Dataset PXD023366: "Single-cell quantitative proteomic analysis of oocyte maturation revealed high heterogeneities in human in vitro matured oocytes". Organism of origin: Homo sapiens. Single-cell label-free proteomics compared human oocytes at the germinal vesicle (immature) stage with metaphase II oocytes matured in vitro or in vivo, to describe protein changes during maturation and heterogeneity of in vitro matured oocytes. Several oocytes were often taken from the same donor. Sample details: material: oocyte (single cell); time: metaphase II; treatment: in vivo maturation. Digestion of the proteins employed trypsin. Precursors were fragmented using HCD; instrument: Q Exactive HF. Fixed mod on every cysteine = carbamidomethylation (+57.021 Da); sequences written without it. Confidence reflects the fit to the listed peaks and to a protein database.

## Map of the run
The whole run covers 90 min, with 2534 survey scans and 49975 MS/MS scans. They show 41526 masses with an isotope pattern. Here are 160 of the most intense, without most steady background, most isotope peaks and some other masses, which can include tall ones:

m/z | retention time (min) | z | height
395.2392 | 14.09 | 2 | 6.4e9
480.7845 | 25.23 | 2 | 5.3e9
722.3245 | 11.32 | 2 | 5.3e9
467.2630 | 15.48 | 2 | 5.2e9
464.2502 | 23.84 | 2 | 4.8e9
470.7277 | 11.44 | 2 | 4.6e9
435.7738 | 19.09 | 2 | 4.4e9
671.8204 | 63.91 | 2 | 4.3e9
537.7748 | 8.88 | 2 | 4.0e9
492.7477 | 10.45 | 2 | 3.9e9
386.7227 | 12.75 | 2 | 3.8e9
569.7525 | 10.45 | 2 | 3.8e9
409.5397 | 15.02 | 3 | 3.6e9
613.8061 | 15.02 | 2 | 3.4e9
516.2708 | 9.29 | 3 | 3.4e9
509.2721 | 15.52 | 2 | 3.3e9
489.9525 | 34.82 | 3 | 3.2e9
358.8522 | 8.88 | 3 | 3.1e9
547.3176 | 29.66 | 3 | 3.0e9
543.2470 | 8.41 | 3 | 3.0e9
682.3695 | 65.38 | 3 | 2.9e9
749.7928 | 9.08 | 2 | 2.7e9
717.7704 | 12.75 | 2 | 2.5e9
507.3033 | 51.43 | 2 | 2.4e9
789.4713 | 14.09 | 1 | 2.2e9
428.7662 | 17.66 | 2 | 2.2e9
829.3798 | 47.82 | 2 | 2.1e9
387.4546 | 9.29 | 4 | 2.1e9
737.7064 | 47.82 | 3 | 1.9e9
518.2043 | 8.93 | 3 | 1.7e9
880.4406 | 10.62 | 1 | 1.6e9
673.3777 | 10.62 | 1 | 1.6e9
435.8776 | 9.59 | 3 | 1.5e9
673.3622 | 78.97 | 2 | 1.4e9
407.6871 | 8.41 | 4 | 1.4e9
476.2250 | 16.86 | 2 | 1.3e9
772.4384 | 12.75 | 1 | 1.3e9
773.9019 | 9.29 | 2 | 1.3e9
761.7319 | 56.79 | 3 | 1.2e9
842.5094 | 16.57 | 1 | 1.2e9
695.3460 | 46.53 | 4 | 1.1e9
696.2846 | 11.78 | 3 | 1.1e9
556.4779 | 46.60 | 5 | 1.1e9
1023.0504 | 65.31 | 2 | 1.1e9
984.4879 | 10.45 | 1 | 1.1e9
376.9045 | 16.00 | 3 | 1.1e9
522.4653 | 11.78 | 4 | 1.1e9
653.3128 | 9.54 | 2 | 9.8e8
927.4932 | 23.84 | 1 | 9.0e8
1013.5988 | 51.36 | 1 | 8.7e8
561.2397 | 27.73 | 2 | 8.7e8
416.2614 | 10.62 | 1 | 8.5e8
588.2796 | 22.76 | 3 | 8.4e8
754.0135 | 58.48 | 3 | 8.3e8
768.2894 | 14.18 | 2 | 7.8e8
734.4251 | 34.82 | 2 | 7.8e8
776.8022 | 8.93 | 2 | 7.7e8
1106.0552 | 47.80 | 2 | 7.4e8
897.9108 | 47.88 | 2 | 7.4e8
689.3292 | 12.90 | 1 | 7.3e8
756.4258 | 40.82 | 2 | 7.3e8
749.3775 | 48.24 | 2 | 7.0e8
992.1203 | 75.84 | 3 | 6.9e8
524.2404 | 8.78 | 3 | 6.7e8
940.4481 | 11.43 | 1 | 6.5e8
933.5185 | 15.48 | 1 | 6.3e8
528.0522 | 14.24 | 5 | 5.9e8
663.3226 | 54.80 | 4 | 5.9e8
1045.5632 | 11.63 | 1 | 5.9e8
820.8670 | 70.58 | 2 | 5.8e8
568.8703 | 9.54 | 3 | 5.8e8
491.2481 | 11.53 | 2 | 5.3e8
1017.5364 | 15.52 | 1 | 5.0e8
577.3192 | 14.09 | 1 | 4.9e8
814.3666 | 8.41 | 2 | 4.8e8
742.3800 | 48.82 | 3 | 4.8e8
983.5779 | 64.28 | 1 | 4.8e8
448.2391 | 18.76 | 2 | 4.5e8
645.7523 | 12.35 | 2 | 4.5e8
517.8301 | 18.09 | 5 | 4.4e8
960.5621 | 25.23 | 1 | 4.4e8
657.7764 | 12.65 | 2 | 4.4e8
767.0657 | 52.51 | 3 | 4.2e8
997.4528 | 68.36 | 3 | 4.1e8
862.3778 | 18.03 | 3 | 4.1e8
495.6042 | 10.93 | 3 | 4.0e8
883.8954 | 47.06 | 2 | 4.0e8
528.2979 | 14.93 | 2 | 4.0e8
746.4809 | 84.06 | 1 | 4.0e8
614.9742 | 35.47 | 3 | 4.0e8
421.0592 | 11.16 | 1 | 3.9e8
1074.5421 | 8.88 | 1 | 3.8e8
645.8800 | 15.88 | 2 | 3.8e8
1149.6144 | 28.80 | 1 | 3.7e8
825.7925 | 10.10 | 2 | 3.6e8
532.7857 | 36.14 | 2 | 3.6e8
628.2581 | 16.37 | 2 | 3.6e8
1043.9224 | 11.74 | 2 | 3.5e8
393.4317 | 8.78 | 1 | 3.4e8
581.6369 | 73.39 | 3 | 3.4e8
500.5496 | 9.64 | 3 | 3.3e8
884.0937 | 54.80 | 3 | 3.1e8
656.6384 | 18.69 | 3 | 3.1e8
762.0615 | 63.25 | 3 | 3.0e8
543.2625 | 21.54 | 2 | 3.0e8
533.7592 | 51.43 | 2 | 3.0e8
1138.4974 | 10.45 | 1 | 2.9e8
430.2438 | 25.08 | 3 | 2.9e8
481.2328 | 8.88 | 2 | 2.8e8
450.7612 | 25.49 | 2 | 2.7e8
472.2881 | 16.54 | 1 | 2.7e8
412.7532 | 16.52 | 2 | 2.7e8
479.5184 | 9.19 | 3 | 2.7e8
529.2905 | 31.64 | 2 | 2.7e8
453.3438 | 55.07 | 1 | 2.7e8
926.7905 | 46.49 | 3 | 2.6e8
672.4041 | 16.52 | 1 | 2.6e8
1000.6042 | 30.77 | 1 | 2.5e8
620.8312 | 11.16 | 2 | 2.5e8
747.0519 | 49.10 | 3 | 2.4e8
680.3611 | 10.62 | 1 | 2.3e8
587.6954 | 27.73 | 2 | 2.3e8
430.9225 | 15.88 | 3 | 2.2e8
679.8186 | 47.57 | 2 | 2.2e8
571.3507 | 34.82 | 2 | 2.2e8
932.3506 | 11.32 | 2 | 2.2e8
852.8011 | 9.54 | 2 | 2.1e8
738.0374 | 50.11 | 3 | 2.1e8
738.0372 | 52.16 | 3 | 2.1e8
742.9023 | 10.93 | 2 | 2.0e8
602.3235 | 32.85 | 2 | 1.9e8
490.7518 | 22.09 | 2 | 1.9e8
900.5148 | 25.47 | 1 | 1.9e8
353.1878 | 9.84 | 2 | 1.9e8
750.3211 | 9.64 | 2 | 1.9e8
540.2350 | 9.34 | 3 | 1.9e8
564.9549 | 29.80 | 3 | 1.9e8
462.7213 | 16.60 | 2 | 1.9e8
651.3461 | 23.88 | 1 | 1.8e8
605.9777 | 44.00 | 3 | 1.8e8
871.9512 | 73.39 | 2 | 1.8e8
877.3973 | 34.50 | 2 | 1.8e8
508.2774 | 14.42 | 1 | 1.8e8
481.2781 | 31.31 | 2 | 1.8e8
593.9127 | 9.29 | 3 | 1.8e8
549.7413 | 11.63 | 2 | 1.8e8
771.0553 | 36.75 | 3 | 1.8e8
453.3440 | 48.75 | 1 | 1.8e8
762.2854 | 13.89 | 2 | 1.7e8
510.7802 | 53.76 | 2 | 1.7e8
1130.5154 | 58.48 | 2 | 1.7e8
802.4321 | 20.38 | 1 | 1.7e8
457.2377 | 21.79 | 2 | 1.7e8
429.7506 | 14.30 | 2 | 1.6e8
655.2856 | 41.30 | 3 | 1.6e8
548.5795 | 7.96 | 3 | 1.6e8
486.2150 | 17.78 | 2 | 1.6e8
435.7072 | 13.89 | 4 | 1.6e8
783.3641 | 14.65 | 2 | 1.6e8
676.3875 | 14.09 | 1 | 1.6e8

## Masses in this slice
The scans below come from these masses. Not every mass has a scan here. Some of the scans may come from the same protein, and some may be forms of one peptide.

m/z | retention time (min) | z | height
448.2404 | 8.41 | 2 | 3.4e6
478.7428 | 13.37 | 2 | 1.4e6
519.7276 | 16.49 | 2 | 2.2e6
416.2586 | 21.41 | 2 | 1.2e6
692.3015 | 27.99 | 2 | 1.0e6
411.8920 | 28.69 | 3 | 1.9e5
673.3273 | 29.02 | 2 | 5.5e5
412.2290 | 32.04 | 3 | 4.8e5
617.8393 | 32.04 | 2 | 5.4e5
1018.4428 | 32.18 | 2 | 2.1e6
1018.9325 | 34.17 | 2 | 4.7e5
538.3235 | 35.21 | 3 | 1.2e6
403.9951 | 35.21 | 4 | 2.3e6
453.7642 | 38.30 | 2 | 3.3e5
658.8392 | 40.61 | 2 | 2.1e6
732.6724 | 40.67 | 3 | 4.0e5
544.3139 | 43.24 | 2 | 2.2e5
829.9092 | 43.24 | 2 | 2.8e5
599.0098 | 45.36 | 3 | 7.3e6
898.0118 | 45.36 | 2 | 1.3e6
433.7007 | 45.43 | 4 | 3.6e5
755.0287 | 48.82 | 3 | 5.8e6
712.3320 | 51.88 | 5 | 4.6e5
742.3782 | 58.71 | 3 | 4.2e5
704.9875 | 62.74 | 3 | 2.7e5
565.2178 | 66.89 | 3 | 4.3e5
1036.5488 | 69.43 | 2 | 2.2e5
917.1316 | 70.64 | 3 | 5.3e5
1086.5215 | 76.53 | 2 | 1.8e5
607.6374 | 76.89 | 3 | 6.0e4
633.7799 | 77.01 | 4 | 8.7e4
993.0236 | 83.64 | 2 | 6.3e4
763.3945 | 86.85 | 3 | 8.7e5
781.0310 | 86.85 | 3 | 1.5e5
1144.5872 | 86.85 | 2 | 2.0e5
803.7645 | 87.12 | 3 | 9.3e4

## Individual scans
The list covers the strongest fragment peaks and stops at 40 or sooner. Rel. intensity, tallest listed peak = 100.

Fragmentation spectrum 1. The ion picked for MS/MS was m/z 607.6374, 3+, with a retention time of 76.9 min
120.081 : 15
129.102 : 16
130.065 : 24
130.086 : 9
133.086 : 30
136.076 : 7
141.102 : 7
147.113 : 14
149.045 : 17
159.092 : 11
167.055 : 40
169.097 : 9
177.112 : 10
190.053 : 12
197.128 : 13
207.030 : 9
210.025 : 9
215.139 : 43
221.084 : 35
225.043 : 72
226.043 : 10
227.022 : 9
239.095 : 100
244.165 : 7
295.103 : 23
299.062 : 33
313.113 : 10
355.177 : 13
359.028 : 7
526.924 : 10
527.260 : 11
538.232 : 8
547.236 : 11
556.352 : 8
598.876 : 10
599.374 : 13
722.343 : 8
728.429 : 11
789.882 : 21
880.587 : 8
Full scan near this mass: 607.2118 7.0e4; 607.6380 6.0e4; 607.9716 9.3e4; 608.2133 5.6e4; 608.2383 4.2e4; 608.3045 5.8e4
Rank 1: EIPAWVPFDPAAQITK plus a potassium ion in place of a proton (+37.956 Da), site not determined
Match confidence: 40%
Source protein: Zinc-alpha-2-glycoprotein (AZGP1, P25311), if the peptide is right
Peak labels: {"imm. F": 120.08, "y1-H2O": 129.10, "y1-NH3": 130.09, "y1": 147.11, "imm. W": 159.09, "a2": 215.14, "y7": 728.43, "y14++": 789.88}

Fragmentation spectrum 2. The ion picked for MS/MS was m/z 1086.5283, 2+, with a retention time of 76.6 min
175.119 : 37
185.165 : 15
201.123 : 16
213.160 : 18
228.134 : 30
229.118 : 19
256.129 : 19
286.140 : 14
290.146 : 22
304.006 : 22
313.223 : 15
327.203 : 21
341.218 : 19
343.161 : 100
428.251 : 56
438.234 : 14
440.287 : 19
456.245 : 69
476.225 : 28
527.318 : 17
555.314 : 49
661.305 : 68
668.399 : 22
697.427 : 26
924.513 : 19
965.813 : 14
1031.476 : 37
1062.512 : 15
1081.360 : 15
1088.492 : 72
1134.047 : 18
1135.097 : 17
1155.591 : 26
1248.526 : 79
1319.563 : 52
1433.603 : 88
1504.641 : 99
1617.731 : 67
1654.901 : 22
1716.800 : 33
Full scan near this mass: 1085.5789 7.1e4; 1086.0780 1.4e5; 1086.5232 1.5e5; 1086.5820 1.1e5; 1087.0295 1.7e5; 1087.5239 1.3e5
Rank 1: DLGGIVLANACGPCIGQWDR
Match confidence: 90%
Source protein: Aconitate hydratase, mitochondrial (ACO2, Q99798)
Peak labels: {"y1": 175.12, "internal IV-CO": 185.17, "a2": 201.12, "internal IV": 213.16, "internal LGG": 228.13, "b2": 229.12, "b3": 286.14, "y2": 290.15, "internal GGIV": 327.20, "internal LGGI": 341.22, "b4": 343.16, "a5": 428.25, "b5-H2O": 438.23, "b5": 456.25, "y3": 476.23, "a6": 527.32, "b6": 555.31, "y5": 661.31, "b7": 668.40, "b10": 924.51, "y8": 1031.48, "y9": 1088.49, "y10": 1248.53, "y11": 1319.56, "y12": 1433.60, "y13": 1504.64, "y14": 1617.73, "y15": 1716.80}

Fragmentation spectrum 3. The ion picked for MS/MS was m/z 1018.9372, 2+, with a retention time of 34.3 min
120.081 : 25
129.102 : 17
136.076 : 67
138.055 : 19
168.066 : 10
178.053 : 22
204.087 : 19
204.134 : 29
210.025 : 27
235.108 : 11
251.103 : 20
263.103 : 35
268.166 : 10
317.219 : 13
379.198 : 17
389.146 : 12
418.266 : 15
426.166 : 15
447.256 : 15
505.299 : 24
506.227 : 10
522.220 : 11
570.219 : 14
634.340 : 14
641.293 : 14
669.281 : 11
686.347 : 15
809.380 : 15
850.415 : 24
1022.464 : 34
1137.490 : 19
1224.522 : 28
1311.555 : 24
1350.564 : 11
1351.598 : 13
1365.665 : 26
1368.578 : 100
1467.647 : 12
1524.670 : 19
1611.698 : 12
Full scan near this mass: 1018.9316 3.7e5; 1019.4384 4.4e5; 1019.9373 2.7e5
Rank 1: FDYSGVGSSDGN[Deamidated]SEESTLGK
Match confidence: 98%
Source protein: Palmitoyl-protein thioesterase ABHD10, mitochondrial (ABHD10, Q9NUJ1)
Peak labels: {"imm. F": 120.08, "y1-H2O": 129.10, "imm. Y": 136.08, "y2": 204.13, "a2": 235.11, "internal YS": 251.10, "b2": 263.10, "y3": 317.22, "y4": 418.27, "b3": 426.17, "y5": 505.30, "b5": 570.22, "y6": 634.34, "y8": 850.42, "y10": 1022.46, "y11": 1137.49, "y12": 1224.52, "y13": 1311.56, "y14-H2O": 1350.56, "y14": 1368.58, "y15": 1467.65, "y16": 1524.67, "y17": 1611.70}

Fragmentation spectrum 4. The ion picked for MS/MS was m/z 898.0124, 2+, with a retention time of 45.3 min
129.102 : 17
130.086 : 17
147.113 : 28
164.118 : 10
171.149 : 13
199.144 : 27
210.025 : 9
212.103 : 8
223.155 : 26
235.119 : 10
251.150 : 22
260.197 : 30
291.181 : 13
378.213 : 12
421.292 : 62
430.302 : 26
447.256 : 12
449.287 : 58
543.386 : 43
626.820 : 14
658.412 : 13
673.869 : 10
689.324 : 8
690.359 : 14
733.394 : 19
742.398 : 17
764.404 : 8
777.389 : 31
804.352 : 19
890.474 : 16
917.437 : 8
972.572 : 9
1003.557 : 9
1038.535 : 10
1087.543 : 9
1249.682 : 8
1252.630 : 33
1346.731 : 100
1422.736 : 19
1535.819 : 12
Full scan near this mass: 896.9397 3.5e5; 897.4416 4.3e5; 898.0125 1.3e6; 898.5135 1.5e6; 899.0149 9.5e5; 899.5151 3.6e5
Rank 1: VVLHPNYSQVDIGLIK
Match confidence: 99%
Source protein: Haptoglobin (HP, P00738)
Peak labels: {"y1-H2O": 129.10, "y1-NH3": 130.09, "y1": 147.11, "a2": 171.15, "b2": 199.14, "internal PN": 212.10, "internal LH-CO": 223.16, "internal HP": 235.12, "internal LH": 251.15, "y2": 260.20, "a4": 421.29, "y4": 430.30, "b4": 449.29, "y5": 543.39, "b11++": 626.82, "y6": 658.41, "y12++": 673.87, "internal PNYSQV": 689.32, "y13-H2O++": 733.39, "y13++": 742.40, "y9": 972.57, "b9": 1038.54, "y11": 1249.68, "b11": 1252.63, "y12": 1346.73, "b13": 1422.74, "b14": 1535.82}

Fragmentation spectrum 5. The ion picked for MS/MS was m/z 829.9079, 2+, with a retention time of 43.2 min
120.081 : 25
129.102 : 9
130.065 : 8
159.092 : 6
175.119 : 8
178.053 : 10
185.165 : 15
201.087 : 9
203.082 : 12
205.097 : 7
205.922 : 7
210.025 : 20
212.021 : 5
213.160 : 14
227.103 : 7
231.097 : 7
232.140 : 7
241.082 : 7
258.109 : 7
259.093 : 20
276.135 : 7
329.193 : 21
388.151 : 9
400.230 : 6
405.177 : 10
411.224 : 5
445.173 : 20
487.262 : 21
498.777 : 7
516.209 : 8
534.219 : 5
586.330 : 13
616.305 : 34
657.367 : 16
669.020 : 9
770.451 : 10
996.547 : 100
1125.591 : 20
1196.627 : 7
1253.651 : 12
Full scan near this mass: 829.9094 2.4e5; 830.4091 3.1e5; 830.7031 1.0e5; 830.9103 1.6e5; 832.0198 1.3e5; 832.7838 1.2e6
Rank 1: EEFGAEPELAVSAPGR
Match confidence: 99%
Source protein: Galactokinase (GALK1, P51570)
Peak labels: {"imm. F": 120.08, "y1": 175.12, "internal AE": 201.09, "internal FG": 205.10, "internal EP": 227.10, "a2": 231.10, "y2": 232.14, "b2-H2O": 241.08, "internal GAE": 258.11, "b2": 259.09, "internal FGA": 276.14, "y3": 329.19, "b3-H2O": 388.15, "y4": 400.23, "internal EFGA": 405.18, "internal PELA": 411.22, "b4-H2O": 445.17, "y5": 487.26, "y10++": 498.78, "b5-H2O": 516.21, "b5": 534.22, "y6": 586.33, "y7": 657.37, "y8": 770.45, "y10": 996.55, "y11": 1125.59, "y12": 1196.63, "y13": 1253.65}

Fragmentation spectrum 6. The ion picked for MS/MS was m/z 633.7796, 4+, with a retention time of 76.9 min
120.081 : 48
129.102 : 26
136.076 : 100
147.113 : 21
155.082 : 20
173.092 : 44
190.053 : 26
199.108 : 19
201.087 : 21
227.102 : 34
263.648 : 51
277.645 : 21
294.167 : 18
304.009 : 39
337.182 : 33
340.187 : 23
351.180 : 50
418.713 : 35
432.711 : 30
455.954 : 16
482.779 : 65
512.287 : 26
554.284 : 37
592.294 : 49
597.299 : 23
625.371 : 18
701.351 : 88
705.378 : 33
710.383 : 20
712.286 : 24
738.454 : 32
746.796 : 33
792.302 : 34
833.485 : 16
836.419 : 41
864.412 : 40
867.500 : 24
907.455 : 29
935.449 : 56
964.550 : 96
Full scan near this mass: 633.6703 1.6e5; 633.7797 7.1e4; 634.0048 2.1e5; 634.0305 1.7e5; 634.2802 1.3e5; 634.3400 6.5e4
Rank 1: AEGSDVANAVLDGADCIMLSGETAK plus a calcium ion in place of two protons (+37.947 Da), site not determined
Match confidence: 40%
Source protein: Pyruvate kinase PKM (PKM, P14618), if the peptide is right
Peak labels: {"y1-H2O": 129.10, "y1": 147.11, "a2": 173.09, "b2": 201.09, "y8++": 418.71, "y6": 592.29, "y7": 705.38, "y8": 836.42}

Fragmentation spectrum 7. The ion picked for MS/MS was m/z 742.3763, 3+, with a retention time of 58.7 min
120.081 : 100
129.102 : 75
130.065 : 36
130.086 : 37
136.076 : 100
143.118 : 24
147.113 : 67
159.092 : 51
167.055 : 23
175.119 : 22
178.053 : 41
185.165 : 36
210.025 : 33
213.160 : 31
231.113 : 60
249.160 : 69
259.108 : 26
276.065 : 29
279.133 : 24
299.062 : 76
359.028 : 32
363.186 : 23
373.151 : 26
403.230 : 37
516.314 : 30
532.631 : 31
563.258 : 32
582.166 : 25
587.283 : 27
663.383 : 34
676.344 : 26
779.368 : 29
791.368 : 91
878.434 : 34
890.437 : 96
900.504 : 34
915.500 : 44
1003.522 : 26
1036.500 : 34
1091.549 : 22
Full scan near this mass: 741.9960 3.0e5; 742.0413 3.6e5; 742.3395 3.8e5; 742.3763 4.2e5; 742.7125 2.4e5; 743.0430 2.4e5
Rank 1: LGEHNIEVLEGNEQFINAAK
Match confidence: 90%
Source protein: Serine protease 1 (PRSS1, P07477) (or a close relative)
Peak labels: {"imm. F": 120.08, "y1-H2O": 129.10, "y1-NH3": 130.09, "a2": 143.12, "y1": 147.11, "y4": 403.23, "y5": 516.31, "y6": 663.38, "y10": 1091.55}

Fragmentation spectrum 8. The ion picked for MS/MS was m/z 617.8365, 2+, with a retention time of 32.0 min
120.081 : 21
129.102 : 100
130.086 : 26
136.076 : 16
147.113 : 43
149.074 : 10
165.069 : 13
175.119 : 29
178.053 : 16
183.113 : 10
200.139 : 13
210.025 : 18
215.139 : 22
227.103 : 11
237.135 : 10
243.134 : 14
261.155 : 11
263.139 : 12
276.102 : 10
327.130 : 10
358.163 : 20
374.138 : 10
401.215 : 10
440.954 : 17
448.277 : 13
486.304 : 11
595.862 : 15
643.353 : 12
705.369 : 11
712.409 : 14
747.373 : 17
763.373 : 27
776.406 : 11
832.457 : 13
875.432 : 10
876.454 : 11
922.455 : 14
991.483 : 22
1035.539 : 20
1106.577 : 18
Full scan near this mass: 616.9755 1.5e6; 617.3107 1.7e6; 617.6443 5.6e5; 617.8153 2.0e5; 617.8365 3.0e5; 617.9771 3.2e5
Rank 1: KALDDMISTLK
Match confidence: 90%
Source protein: T-complex protein 1 subunit gamma (CCT3, P49368)
Peak labels: {"y1-H2O": 129.10, "y1-NH3": 130.09, "y1": 147.11, "b2-NH3": 183.11, "b2": 200.14, "b5-H2O++": 263.14, "y4": 448.28, "y8": 922.46, "y9": 1035.54, "y10": 1106.58}

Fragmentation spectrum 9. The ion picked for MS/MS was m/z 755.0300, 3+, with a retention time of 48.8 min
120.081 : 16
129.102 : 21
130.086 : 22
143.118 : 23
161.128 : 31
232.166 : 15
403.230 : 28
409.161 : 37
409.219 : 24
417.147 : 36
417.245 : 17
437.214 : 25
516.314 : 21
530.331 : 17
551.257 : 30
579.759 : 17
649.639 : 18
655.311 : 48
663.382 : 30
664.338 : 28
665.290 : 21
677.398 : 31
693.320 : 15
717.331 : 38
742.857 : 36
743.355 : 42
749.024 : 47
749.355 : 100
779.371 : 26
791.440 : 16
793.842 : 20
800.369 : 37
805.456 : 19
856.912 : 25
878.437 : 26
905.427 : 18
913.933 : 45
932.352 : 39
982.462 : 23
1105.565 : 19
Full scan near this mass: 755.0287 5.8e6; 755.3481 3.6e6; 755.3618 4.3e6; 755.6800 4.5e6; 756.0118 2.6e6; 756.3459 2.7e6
Rank 1: LGEHNIEVLEGNEQFINAAK with a potassium ion in place of a proton (+37.956 Da); the site is not settled
Match confidence: 40%
Source protein: Serine protease 1 (PRSS1, P07477) (or a close relative), if the peptide is right
Peak labels: {"imm. F": 120.08, "y1-H2O": 129.10, "y1-NH3": 130.09, "a2": 143.12, "y4": 403.23, "a4": 409.22, "b4": 437.21, "y5": 516.31, "b5": 551.26, "y17+++": 655.31, "y6": 663.38, "b6": 664.34, "y19+++": 717.33, "parent-H2O+++": 749.02, "parent-NH3+++": 749.36, "y7": 791.44, "y14++": 800.37, "y15++": 856.91, "y16-NH3++": 905.43, "y16++": 913.93, "y17++": 982.46}

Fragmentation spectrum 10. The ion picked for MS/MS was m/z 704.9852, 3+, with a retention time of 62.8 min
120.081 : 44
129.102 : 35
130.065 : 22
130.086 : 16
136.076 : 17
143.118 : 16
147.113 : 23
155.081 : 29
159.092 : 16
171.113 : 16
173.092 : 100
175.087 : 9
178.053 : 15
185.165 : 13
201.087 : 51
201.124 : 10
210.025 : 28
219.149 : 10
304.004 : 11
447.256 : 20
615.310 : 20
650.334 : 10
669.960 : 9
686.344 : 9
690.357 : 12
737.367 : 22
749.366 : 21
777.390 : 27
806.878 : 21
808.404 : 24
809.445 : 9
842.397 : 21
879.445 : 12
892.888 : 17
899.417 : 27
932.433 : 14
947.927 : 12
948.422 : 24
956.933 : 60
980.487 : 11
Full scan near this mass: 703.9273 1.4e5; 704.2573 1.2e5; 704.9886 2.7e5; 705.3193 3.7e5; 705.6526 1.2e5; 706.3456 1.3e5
Rank 1: AEDNADTLALVFEAPNQEK, carrying a calcium ion in place of two protons (+37.947 Da) at an undetermined site
Match confidence: 40%
Source protein: Proliferating cell nuclear antigen (PCNA, P12004), if the peptide is right
Peak labels: {"imm. F": 120.08, "y1-H2O": 129.10, "y1-NH3": 130.09, "y1": 147.11, "a2": 173.09, "b2": 201.09, "y5": 615.31, "y6": 686.34, "y13++": 749.37, "y14++": 806.88, "y15++": 842.40, "y16++": 899.42, "y17-H2O++": 947.93, "y17-NH3++": 948.42, "y17++": 956.93}

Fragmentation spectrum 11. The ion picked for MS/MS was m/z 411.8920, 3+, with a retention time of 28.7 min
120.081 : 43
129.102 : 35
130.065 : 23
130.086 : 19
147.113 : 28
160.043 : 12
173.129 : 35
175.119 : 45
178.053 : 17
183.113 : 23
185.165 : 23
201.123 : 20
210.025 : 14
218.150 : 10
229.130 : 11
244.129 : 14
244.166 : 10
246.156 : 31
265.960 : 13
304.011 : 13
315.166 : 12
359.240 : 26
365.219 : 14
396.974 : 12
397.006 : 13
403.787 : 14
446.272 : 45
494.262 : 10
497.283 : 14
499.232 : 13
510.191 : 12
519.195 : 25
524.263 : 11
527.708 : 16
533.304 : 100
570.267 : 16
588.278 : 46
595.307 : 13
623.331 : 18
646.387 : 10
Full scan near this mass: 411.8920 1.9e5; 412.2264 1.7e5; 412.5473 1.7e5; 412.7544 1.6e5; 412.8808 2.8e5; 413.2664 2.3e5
Rank 1: KDWSALSSLAR
Match confidence: 99%
Source protein: Ladinin-1 (LAD1, O00515)
Peak labels: {"internal LS-CO": 173.13, "y1": 175.12, "internal LS-H2O": 183.11, "internal LS": 201.12, "y2-NH3": 229.13, "b2": 244.13, "y2": 246.16, "y3": 359.24, "y4": 446.27, "b4-H2O": 499.23, "y5": 533.30, "b5-H2O": 570.27, "b5": 588.28, "y6": 646.39}

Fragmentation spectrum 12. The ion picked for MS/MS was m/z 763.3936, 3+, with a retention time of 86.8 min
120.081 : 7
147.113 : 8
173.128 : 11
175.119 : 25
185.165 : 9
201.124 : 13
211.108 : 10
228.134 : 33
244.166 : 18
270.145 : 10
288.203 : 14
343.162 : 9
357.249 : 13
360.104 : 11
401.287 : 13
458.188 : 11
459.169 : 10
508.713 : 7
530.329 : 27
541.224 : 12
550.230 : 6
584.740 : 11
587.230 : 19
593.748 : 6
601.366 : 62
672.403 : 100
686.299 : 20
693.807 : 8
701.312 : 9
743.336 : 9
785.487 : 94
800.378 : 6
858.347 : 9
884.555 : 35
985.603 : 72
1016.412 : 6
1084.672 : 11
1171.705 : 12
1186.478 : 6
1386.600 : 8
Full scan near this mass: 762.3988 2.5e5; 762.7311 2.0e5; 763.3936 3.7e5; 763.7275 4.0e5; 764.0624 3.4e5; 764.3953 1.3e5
Rank 1: VQDDEVGDGTTSVTVLAAELLR
Match confidence: 99%
Source protein: T-complex protein 1 subunit beta (CCT2, P78371)
Peak labels: {"internal VT-CO": 173.13, "y1": 175.12, "internal VT": 201.12, "b2-NH3": 211.11, "b2": 228.13, "y2": 288.20, "b3": 343.16, "internal DDE": 360.10, "y3": 401.29, "b4": 458.19, "internal DDEV": 459.17, "y4": 530.33, "b5": 587.23, "y5": 601.37, "y6": 672.40, "b6": 686.30, "y7": 785.49, "b8": 858.35, "y8": 884.56, "y9": 985.60, "b10": 1016.41, "y10": 1084.67, "y11": 1171.71, "b12-H2O": 1186.48, "b14-H2O": 1386.60}

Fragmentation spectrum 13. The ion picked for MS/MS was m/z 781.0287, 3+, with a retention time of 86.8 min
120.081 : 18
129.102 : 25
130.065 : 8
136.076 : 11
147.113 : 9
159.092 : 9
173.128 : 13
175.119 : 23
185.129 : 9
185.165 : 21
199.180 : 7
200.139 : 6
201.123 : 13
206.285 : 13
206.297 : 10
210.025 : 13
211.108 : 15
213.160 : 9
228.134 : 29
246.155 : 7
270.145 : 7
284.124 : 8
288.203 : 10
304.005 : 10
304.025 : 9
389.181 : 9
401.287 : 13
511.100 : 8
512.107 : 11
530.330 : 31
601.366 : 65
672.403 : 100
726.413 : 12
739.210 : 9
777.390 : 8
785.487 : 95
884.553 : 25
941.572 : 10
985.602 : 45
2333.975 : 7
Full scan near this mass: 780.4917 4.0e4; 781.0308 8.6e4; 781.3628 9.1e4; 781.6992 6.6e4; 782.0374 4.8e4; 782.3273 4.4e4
Against scan 12, this peptide measures about 52.91 Da heavier. Shared peaks include scan 12's y2, y3, y4, y5, y6, y7, y8 and y9. Moved by the same mass: scan 12's b4 to 511.10, b6 to 739.21.
Rank 1: VQDDEVGDGTTSVTVLAAELLR plus an iron(III) ion in place of three protons (+52.911 Da), site not determined
Match confidence: 90%
Source protein: T-complex protein 1 subunit beta (CCT2, P78371)
Peak labels: {"internal VT-CO": 173.13, "y1": 175.12, "internal LA": 185.13, "internal VL-CO": 185.17, "a2": 200.14, "internal VT": 201.12, "b2-NH3": 211.11, "internal VL": 213.16, "b2": 228.13, "y2": 288.20, "y3": 401.29, "b4": 511.10, "y4": 530.33, "y5": 601.37, "y6": 672.40, "b6": 739.21, "y7": 785.49, "y8": 884.55, "y9": 985.60}

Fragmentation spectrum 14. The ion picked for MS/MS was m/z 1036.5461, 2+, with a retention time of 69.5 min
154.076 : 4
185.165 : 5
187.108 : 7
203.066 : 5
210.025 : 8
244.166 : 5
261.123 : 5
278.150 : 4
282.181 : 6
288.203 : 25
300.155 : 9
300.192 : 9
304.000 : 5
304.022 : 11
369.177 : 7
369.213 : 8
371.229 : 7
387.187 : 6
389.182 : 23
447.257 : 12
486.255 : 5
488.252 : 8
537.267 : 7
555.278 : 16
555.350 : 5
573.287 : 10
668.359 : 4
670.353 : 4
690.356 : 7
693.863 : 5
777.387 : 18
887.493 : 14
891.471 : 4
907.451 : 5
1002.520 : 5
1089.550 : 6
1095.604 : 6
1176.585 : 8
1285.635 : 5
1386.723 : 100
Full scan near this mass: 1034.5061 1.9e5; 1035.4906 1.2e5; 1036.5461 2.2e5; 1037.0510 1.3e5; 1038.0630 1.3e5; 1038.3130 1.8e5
Rank 1: SVIADSIPLSSDGSAVVADLR
Match confidence: 99%
Source protein: Small RNA 2'-O-methyltransferase (HENMT1, Q5T8I9)
Peak labels: {"b2": 187.11, "internal DS": 203.07, "b3-H2O": 282.18, "y2": 288.20, "internal IAD": 300.16, "b3": 300.19, "b4": 371.23, "internal IADS": 387.19, "b5": 486.26, "b6-H2O": 555.28, "b6": 573.29, "b7-H2O": 668.36, "y14++": 693.86, "y9": 887.49, "y10": 1002.52, "y11": 1089.55, "y12": 1176.59, "y14": 1386.72}

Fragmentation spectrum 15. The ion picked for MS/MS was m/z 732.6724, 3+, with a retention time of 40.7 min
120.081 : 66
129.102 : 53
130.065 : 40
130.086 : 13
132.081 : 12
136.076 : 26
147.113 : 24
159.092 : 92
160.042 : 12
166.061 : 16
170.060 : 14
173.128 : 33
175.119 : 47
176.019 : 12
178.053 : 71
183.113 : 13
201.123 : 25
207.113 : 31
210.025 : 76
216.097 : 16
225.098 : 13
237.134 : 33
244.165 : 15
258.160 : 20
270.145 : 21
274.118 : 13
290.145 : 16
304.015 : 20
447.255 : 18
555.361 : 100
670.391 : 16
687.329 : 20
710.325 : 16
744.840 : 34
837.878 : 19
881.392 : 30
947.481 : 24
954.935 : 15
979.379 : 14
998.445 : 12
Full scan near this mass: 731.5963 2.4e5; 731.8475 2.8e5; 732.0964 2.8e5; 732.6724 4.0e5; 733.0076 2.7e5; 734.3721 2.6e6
Rank 1: LSSFSWDNCDEGKDPAVIR
Match confidence: 99%
Source protein: Ganglioside GM2 activator (GM2A, P17900)
Peak labels: {"imm. F": 120.08, "imm. W": 159.09, "a2": 173.13, "y1": 175.12, "b2-H2O": 183.11, "b2": 201.12, "b3-H2O": 270.15, "internal SW": 274.12, "y5": 555.36, "y6": 670.39, "y12++": 687.33, "y13++": 744.84, "y14++": 837.88, "y15++": 881.39, "y16++": 954.94, "y17++": 998.45}

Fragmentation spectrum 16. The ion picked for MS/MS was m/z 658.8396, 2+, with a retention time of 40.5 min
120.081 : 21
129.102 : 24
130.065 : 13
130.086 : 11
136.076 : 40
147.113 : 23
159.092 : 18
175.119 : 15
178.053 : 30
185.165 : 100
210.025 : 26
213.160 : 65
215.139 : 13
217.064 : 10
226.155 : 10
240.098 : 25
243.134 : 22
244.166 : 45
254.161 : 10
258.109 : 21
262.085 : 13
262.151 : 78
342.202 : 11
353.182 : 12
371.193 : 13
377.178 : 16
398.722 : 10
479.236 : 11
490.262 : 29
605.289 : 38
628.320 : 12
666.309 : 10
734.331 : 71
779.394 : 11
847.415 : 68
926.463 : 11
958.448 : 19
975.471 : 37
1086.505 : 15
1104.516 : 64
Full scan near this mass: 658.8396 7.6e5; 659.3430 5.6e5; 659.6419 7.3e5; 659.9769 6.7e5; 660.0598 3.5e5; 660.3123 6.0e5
Rank 1: VLEQLEDLDSR
Match confidence: 99%
Source protein: DNA (cytosine-5)-methyltransferase 1 (DNMT1, P26358)
Peak labels: {"y1": 175.12, "a2": 185.17, "b2": 213.16, "internal LE-CO": 215.14, "internal EQ-H2O": 240.10, "internal LE": 243.13, "internal EQ": 258.11, "y2": 262.15, "b3": 342.20, "internal LEQ-H2O": 353.18, "internal LEQ": 371.19, "y3": 377.18, "y8-H2O++": 479.24, "y4": 490.26, "y5": 605.29, "y6": 734.33, "y7": 847.42, "y8-NH3": 958.45, "y8": 975.47, "y9-H2O": 1086.51, "y9": 1104.52}

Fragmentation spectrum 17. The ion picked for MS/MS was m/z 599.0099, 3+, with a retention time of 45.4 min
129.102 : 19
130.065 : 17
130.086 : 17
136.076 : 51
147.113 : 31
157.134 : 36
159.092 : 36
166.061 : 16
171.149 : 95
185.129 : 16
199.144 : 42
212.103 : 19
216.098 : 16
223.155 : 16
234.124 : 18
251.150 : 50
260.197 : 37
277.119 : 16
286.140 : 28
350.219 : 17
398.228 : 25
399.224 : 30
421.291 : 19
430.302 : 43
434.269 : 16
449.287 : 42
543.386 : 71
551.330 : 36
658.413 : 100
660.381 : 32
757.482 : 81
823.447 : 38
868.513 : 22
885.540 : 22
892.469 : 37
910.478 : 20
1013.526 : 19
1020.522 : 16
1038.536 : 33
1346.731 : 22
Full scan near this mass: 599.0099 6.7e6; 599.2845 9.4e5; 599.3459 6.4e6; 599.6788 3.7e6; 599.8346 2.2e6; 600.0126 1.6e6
Same neutral mass as scan 4, at another charge and at about the same time. Shared peaks include that scan's b4, b9, y1, y2, y4, y5, y6 and y12.
Rank 1: VVLHPNYSQVDIGLIK
Match confidence: 99%
Source protein: Haptoglobin (HP, P00738)
Peak labels: {"y1-H2O": 129.10, "y1-NH3": 130.09, "imm. Y": 136.08, "y1": 147.11, "a2": 171.15, "b2": 199.14, "internal PN": 212.10, "internal SQ": 216.10, "internal LH-CO": 223.16, "internal LH": 251.15, "y2": 260.20, "internal DIG": 286.14, "internal VLH": 350.22, "internal DIGL": 399.22, "a4": 421.29, "y4": 430.30, "y8-H2O++": 434.27, "b4": 449.29, "y5": 543.39, "y6": 658.41, "b6": 660.38, "y7": 757.48, "b7": 823.45, "y8-NH3": 868.51, "y8": 885.54, "b8-H2O": 892.47, "b8": 910.48, "b9-H2O": 1020.52, "b9": 1038.54, "y12": 1346.73}

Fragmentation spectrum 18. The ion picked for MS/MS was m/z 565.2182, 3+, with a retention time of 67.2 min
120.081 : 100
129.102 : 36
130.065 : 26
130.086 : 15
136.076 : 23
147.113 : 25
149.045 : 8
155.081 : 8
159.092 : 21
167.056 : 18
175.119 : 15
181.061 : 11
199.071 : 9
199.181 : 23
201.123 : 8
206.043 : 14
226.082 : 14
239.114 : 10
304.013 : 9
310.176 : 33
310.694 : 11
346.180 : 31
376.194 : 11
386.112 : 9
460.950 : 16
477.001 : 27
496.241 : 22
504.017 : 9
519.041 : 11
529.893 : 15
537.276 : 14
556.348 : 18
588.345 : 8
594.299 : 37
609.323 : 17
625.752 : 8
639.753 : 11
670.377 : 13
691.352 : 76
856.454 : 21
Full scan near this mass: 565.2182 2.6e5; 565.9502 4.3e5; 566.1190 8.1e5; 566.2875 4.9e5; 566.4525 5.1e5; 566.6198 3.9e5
Rank 1: unknown

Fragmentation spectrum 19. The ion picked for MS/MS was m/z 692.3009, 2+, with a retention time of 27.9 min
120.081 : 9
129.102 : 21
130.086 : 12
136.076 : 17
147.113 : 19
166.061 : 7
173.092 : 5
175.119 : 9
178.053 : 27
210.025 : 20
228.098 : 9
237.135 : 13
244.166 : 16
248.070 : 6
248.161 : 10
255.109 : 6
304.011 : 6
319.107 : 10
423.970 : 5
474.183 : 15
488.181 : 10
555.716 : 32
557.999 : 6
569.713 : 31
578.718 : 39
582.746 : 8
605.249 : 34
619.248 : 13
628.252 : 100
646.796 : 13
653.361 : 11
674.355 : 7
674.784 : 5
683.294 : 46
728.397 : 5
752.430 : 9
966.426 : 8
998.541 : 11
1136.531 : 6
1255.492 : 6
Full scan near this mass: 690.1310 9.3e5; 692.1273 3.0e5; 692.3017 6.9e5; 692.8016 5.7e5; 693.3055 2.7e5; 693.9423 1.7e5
Rank 1: SCAVAEYGVYVK with a calcium ion in place of two protons (+37.947 Da); the site is not settled
Match confidence: 40%
Source protein: Haptoglobin (HP, P00738) (or a close relative), if the peptide is right
Peak labels: {"y1-H2O": 129.10, "y1-NH3": 130.09, "imm. Y": 136.08, "y1": 147.11, "b2": 248.07, "b3": 319.11, "parent-H2O++": 683.29, "y6": 728.40, "y8": 966.43, "y10": 1136.53}

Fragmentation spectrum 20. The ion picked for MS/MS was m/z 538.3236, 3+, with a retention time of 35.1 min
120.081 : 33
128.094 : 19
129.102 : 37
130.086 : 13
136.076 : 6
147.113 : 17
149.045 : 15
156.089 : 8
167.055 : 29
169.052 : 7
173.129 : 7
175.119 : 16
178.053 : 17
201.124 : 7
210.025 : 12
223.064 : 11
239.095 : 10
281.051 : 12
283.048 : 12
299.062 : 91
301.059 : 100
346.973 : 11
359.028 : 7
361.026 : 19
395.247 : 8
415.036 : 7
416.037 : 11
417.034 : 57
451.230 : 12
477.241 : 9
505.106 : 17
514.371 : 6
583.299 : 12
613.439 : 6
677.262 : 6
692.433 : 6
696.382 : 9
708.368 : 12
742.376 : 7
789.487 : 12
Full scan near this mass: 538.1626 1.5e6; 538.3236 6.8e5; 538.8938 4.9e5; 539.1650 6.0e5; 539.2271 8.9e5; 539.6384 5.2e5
Rank 1: FGQHLIKPSVVFLK
Match confidence: 90%
Source protein: Bis(5'-adenosyl)-triphosphatase (FHIT, P49789)
Peak labels: {"imm. F": 120.08, "y1-H2O": 129.10, "y1-NH3": 130.09, "y1": 147.11, "y7++": 395.25, "b5": 583.30, "y6": 692.43, "b6": 696.38, "y7": 789.49}

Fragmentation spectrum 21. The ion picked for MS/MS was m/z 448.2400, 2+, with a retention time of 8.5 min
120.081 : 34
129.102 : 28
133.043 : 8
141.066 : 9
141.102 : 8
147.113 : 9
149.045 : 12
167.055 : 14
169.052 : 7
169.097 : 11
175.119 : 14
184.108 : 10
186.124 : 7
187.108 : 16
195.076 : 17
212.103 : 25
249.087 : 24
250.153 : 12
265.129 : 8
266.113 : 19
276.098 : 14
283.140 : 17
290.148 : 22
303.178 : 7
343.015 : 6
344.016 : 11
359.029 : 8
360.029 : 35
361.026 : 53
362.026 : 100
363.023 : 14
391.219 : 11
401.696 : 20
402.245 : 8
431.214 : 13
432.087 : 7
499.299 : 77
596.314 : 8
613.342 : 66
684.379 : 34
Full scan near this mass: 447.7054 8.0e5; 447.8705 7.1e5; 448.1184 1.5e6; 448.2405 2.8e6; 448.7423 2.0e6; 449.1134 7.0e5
Rank 1: NPANPVQR
Match confidence: 99%
Source protein: Haptoglobin (HP, P00738) (or a close relative)
Peak labels: {"internal PA-CO": 141.10, "internal PA": 169.10, "y1": 175.12, "a2": 184.11, "b2-NH3": 195.08, "b2": 212.10, "y4++": 250.15, "b3-H2O": 265.13, "b3-NH3": 266.11, "b3": 283.14, "y2": 303.18, "y7++": 391.22, "y3": 402.25, "y4": 499.30, "y5-NH3": 596.31, "y5": 613.34, "y6": 684.38}

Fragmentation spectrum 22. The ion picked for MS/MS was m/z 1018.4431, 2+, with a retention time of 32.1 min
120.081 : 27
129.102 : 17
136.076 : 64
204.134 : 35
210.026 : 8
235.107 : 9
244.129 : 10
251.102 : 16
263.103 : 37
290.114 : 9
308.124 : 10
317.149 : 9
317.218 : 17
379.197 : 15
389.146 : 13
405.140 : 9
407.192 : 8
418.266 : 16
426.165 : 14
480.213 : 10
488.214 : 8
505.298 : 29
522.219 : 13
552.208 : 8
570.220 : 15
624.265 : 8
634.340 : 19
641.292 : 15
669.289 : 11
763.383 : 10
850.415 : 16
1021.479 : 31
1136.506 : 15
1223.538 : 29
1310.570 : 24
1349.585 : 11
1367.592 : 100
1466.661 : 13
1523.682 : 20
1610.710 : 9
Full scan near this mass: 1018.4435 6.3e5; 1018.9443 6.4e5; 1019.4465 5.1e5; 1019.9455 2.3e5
Against scan 3, this peptide measures about 0.99 Da lighter. The peaks in common include scan 3's b3, b5, y2, y3, y4, y5, y6 and y8. Shifted by that mass: scan 3's y10 to 1021.48, y11 to 1136.51, y12 to 1223.54, y13 to 1310.57, y14 to 1367.59.
Rank 1: FDYSGVGSSDGNSEESTLGK
Match confidence: 99%
Source protein: Palmitoyl-protein thioesterase ABHD10, mitochondrial (ABHD10, Q9NUJ1)
Peak labels: {"imm. F": 120.08, "y1-H2O": 129.10, "imm. Y": 136.08, "y2": 204.13, "a2": 235.11, "internal SGV": 244.13, "internal YS": 251.10, "b2": 263.10, "internal YSG-H2O": 290.11, "internal YSG": 308.12, "y3": 317.22, "internal YSGV": 407.19, "y4": 418.27, "b3": 426.17, "y5": 505.30, "b5-H2O": 552.21, "b5": 570.22, "y6": 634.34, "a6": 641.29, "b6": 669.29, "y7": 763.38, "y8": 850.42, "y10": 1021.48, "y11": 1136.51, "y12": 1223.54, "y13": 1310.57, "y14-H2O": 1349.59, "y14": 1367.59, "y15": 1466.66, "y16": 1523.68, "y17": 1610.71}

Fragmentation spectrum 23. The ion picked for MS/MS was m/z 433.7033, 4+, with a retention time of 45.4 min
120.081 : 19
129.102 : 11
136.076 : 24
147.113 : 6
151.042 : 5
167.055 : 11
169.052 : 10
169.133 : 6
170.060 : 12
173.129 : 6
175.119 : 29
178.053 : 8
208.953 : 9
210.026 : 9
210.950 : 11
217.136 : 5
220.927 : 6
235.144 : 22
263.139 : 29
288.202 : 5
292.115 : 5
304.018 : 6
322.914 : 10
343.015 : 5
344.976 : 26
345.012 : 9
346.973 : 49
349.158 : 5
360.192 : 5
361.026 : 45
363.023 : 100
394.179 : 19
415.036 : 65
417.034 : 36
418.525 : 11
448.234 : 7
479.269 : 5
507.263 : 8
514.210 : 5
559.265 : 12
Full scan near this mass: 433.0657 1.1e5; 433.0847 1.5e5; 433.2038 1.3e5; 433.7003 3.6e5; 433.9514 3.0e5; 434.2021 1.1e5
Rank 1: YVMLPVADQDQCIR, carrying an aluminium ion in place of three protons (+23.958 Da) at an undetermined site
Match confidence: 40%
Source protein: Haptoglobin (HP, P00738), if the peptide is right
Peak labels: {"imm. Y": 136.08, "y1": 175.12, "a2": 235.14, "b2": 263.14, "y2": 288.20, "b3": 394.18, "y3": 448.23, "a4": 479.27, "b4": 507.26, "y4-NH3": 559.27}

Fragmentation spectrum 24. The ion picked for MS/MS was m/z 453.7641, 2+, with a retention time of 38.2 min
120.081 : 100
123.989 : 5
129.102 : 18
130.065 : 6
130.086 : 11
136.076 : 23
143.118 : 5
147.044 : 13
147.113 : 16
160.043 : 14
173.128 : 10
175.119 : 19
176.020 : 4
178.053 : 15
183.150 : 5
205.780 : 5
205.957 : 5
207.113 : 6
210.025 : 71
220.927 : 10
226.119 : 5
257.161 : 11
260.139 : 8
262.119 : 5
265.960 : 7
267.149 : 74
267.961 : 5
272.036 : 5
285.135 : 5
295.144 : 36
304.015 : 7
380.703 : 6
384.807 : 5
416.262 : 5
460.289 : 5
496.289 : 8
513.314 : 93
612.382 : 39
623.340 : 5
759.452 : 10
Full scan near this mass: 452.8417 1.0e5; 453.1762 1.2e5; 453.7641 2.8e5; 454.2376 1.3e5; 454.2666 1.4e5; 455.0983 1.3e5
Rank 1: FFVPLQR
Match confidence: 99%
Source protein: Small RNA 2'-O-methyltransferase (HENMT1, Q5T8I9)
Peak labels: {"imm. F": 120.08, "y1": 175.12, "y4++": 257.16, "a2": 267.15, "b2": 295.14, "y3": 416.26, "y4-NH3": 496.29, "y4": 513.31, "y5": 612.38, "y6": 759.45}

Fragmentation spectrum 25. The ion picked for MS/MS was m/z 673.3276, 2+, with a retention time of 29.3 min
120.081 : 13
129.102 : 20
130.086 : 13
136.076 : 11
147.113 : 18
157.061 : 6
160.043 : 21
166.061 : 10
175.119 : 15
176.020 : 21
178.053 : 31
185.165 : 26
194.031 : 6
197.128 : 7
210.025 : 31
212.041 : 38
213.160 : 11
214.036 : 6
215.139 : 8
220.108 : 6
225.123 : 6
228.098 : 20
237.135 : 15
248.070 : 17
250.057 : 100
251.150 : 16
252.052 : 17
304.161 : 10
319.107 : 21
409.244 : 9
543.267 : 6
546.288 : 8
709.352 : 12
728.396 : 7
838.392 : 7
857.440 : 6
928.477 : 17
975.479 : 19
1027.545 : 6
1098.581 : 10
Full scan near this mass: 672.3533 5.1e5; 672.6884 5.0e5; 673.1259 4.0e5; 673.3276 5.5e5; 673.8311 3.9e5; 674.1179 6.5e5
Rank 1: SCAVAEYGVYVK
Match confidence: 99%
Source protein: Haptoglobin (HP, P00738) (or a close relative)
Peak labels: {"y1-H2O": 129.10, "y1-NH3": 130.09, "imm. Y": 136.08, "y1": 147.11, "b2": 248.07, "b3": 319.11, "y3": 409.24, "y6": 728.40, "y7": 857.44, "y8": 928.48, "y9": 1027.55, "y10": 1098.58}

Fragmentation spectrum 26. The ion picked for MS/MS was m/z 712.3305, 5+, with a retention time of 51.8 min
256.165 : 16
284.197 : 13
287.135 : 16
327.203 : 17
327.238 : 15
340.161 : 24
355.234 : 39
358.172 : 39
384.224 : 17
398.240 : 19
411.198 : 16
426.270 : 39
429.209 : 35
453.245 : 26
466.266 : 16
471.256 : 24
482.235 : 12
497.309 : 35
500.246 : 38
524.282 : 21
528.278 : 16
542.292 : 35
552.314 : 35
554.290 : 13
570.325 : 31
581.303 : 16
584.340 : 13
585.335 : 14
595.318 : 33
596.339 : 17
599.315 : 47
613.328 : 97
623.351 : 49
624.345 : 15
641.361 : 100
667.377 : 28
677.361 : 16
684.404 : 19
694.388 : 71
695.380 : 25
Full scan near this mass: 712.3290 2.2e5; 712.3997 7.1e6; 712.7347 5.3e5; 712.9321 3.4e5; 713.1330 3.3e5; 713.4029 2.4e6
Rank 1: QLVNVAERTCCCLFCKCIGGDGTMGDPGPPGK with an M+3 precursor
Match confidence: 40%
Source protein: Collagen alpha-6(VI) chain (COL6A6, A6NMZ7), if the peptide is right
Peak labels: {"y4": 398.24, "y6": 552.31}

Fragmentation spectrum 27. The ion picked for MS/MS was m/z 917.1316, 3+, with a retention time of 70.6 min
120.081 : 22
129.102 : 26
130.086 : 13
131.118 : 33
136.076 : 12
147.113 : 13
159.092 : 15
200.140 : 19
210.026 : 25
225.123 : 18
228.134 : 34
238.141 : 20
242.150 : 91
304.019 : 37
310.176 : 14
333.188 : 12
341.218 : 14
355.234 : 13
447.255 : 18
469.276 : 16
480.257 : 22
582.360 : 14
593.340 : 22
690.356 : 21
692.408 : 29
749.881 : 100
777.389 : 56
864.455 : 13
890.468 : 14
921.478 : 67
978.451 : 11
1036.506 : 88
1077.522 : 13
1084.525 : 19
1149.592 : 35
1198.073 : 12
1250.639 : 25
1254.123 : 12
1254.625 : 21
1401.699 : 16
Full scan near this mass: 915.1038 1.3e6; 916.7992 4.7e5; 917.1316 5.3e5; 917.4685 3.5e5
Rank 1: LQLNIVEMKDEN[Deamidated]ATLDGGDVLFTGR
Match confidence: 70%
Other contenders: LQLNIVEMKDENATLDGGDVLFTGR with an M+1 precursor (15%)
The 1 Da shift has two readings: isotope or deamidation.
Source protein: N(G),N(G)-dimethylarginine dimethylaminohydrolase 1 (DDAH1, O94760)
Peak labels, taking the likeliest candidate: {"imm. F": 120.08, "internal LN-CO": 200.14, "b2-NH3": 225.12, "internal LN": 228.13, "b2": 242.15, "y3": 333.19, "internal LNI": 341.22, "b3": 355.23, "b4": 469.28, "y4": 480.26, "b5": 582.36, "y5": 593.34, "y6": 692.41, "y8": 864.46, "y9": 921.48, "y10": 1036.51, "y11": 1149.59, "y22++": 1198.07, "y12": 1250.64, "y23++": 1254.63}

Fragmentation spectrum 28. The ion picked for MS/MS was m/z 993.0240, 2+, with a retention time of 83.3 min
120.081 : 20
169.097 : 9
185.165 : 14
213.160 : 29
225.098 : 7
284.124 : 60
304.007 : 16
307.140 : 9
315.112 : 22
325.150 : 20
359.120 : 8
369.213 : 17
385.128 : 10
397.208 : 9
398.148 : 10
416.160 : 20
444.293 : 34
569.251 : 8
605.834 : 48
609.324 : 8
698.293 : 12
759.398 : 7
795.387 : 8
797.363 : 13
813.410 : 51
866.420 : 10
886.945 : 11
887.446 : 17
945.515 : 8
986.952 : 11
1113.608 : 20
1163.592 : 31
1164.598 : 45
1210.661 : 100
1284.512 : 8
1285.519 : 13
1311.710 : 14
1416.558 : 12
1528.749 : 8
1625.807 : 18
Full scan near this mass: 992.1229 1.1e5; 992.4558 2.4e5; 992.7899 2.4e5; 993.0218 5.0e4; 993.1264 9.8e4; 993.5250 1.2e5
Rank 1: VLFPGCTPPACLLDGLVR
Match confidence: 90%
Source protein: Microtubule-associated protein 1S (MAP1S, Q66K74)
Peak labels: {"imm. F": 120.08, "internal PA": 169.10, "a2": 185.17, "b2": 213.16, "internal PGC": 315.11, "internal PGCT": 416.16, "y4": 444.29, "y11++": 605.83, "y15++": 813.41, "y16++": 886.95, "y16++ 13C": 887.45, "y8": 945.52, "y10": 1113.61, "y11": 1210.66, "y12": 1311.71, "y14": 1528.75, "y15": 1625.81}

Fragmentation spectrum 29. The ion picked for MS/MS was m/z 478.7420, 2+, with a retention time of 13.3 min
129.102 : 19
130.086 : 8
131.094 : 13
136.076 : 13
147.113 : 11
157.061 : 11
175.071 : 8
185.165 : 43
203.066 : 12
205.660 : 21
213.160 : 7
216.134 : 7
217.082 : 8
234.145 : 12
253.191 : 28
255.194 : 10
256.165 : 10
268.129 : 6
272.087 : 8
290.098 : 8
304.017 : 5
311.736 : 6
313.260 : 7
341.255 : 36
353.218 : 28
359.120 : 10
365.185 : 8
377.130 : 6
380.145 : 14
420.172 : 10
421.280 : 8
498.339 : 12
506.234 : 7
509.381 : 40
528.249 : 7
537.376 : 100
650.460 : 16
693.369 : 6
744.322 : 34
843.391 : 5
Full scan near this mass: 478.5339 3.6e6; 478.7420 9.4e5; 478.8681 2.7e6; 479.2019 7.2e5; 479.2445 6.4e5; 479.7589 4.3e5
Rank 1: LVSEYMSK
Match confidence: 99%
Source protein: Alcohol dehydrogenase class-3 (ADH5, P11766)
Peak labels: {"y1-H2O": 129.10, "y1-NH3": 130.09, "imm. Y": 136.08, "y1": 147.11, "a2": 185.17, "b2": 213.16, "y2-H2O": 216.13, "y2": 234.15, "y3": 365.19, "internal SEY": 380.15, "y4": 528.25, "y6": 744.32, "y7": 843.39}

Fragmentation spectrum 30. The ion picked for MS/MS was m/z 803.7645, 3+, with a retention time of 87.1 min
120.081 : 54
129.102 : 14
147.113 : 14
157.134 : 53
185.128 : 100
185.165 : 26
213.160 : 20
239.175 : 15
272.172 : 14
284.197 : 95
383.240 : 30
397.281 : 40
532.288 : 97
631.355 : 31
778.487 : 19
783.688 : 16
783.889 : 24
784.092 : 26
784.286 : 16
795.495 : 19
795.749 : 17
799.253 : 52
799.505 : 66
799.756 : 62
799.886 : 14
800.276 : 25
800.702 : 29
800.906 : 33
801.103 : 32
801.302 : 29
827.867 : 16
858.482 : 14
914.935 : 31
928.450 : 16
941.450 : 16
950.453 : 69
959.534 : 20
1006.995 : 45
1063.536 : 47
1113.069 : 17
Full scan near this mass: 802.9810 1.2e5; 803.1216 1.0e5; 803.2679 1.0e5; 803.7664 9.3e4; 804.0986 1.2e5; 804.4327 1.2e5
Rank 1: LAVLITNSN[Ammonia-loss]VRHSLASSEYPVR
Match confidence: 15%
Other contenders: LAVLITN[Ammonia-loss]SNVRHSLASSEYPVR (15%)
Localization is not certain.
Source protein: Galactokinase (GALK1, P51570), if the peptide is right
Peak labels, taking the likeliest candidate: {"a2": 157.13, "b2": 185.13, "y17-H2O++": 941.45, "y17++": 950.45, "y18++": 1007.00, "y19++": 1063.54, "y20++": 1113.07}

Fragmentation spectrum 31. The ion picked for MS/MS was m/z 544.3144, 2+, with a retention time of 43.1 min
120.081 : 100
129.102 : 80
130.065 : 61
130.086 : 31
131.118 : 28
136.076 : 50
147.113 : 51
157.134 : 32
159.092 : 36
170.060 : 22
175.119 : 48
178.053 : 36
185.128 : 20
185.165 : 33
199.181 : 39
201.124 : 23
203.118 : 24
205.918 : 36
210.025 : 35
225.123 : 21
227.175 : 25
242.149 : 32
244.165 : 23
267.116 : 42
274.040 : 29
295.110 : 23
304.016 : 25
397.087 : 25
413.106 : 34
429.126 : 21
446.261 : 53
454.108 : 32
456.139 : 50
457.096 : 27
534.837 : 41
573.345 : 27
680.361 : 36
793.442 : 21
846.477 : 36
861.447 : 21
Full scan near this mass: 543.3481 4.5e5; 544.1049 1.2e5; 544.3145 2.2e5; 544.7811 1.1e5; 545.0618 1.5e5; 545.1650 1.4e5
Rank 1: LQLNIVEMK
Match confidence: 90%
Source protein: N(G),N(G)-dimethylarginine dimethylaminohydrolase 1 (DDAH1, O94760)
Peak labels: {"y1-H2O": 129.10, "y1-NH3": 130.09, "y1": 147.11, "b2-NH3": 225.12, "b2": 242.15, "b7-NH3": 793.44, "y7": 846.48}

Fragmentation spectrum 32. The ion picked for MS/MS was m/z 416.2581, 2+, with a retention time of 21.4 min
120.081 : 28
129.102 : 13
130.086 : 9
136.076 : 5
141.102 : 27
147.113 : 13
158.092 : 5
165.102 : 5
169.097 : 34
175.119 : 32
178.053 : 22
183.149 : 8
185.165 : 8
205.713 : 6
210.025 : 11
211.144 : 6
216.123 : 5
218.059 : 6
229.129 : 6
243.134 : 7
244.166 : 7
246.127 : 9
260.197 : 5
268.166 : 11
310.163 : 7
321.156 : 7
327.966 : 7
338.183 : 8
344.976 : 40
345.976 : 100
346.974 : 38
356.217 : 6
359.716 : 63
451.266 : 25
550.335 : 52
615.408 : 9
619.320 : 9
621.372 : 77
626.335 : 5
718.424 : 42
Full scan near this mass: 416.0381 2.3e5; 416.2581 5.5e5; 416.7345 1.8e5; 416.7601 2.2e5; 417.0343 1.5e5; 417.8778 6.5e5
Rank 1: IPAVIYR
Match confidence: 99%
Source protein: Phosphatidylinositol-3,5-bisphosphate 3-phosphatase MTMR3 (MTMR3, Q13615)
Peak labels: {"imm. Y": 136.08, "internal PA-CO": 141.10, "y1-NH3": 158.09, "internal PA": 169.10, "y1": 175.12, "a2": 183.15, "b2": 211.14, "internal PAV": 268.17, "y2-NH3": 321.16, "y2": 338.18, "y6++": 359.72, "y3": 451.27, "y4": 550.34, "y5": 621.37, "y6": 718.42}

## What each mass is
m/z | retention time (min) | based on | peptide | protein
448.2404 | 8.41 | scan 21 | NPANPVQR | HP (or a close relative)
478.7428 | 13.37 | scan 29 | LVSEYMSK | ADH5
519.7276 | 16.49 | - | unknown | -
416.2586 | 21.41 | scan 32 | IPAVIYR | MTMR3
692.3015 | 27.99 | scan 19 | SCAVAEYGVYVK + a calcium ion in place of two protons (+37.947 Da) (site open) (only a guess) | HP (or a close relative), if the peptide is right
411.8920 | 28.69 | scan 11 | KDWSALSSLAR | LAD1
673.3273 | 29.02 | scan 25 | SCAVAEYGVYVK | HP (or a close relative)
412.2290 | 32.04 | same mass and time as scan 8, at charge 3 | KALDDMISTLK | CCT3
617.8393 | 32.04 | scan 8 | KALDDMISTLK | CCT3
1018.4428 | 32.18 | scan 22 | FDYSGVGSSDGNSEESTLGK | ABHD10
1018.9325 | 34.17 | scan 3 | FDYSGVGSSDGN[Deamidated]SEESTLGK | ABHD10
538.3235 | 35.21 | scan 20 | FGQHLIKPSVVFLK | FHIT
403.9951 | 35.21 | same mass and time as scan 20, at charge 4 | FGQHLIKPSVVFLK | FHIT
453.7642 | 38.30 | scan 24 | FFVPLQR | HENMT1
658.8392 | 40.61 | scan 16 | VLEQLEDLDSR | DNMT1
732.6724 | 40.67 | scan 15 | LSSFSWDNCDEGKDPAVIR | GM2A
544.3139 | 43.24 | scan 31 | LQLNIVEMK | DDAH1
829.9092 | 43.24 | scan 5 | EEFGAEPELAVSAPGR | GALK1
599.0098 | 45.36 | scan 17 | VVLHPNYSQVDIGLIK | HP
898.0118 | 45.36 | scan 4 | VVLHPNYSQVDIGLIK | HP
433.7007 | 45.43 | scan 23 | YVMLPVADQDQCIR with an aluminium ion in place of three protons (+23.958 Da); the site is not settled (only a guess) | HP, if the peptide is right
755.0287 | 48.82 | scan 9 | LGEHNIEVLEGNEQFINAAK + a potassium ion in place of a proton (+37.956 Da) (site open) (only a guess) | PRSS1 (or a close relative), if the peptide is right
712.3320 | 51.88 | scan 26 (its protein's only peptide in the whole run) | QLVNVAERTCCCLFCKCIGGDGTMGDPGPPGK with an M+3 precursor (only a guess) | COL6A6, if the peptide is right (rests on one peptide)
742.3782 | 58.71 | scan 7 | LGEHNIEVLEGNEQFINAAK | PRSS1 (or a close relative)
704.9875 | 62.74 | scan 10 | AEDNADTLALVFEAPNQEK + a calcium ion in place of two protons (+37.947 Da) (site open) (only a guess) | PCNA, if the peptide is right
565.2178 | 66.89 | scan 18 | unknown | -
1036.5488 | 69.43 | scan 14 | SVIADSIPLSSDGSAVVADLR | HENMT1
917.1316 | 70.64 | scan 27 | LQLNIVEMKDEN[Deamidated]ATLDGGDVLFTGR (uncertain) | DDAH1
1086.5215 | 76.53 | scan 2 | DLGGIVLANACGPCIGQWDR | ACO2
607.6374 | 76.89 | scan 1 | EIPAWVPFDPAAQITK plus a potassium ion in place of a proton (+37.956 Da), site not determined (only a guess) | AZGP1, if the peptide is right
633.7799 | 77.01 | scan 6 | AEGSDVANAVLDGADCIMLSGETAK plus a calcium ion in place of two protons (+37.947 Da), site not determined (only a guess) | PKM, if the peptide is right
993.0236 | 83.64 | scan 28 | VLFPGCTPPACLLDGLVR | MAP1S
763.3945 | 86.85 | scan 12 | VQDDEVGDGTTSVTVLAAELLR | CCT2
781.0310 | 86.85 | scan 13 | VQDDEVGDGTTSVTVLAAELLR with an iron(III) ion in place of three protons (+52.911 Da); the site is not settled | CCT2
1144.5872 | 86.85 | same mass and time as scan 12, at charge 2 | VQDDEVGDGTTSVTVLAAELLR | CCT2
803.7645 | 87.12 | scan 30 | LAVLITNSN[Ammonia-loss]VRHSLASSEYPVR (only a guess) | GALK1, if the peptide is right

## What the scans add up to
- Scans 4, 17, 21 and 25: 3 peptides of Haptoglobin (HP, P00738). These scans cover residues 154-161, 236-251 and 380-391 of its 406 residues. 2 of the peptides could also come from a close relative. Scans 19 and 23 may belong here too.
- Scans 14 and 24: 2 peptides of Small RNA 2'-O-methyltransferase (HENMT1, Q5T8I9). These scans cover residues 339-345 and 364-384 of its 393 residues.
- Scans 27 and 31: 2 peptides of N(G),N(G)-dimethylarginine dimethylaminohydrolase 1 (DDAH1, O94760). These scans cover residues 112-136 of its 285 residues.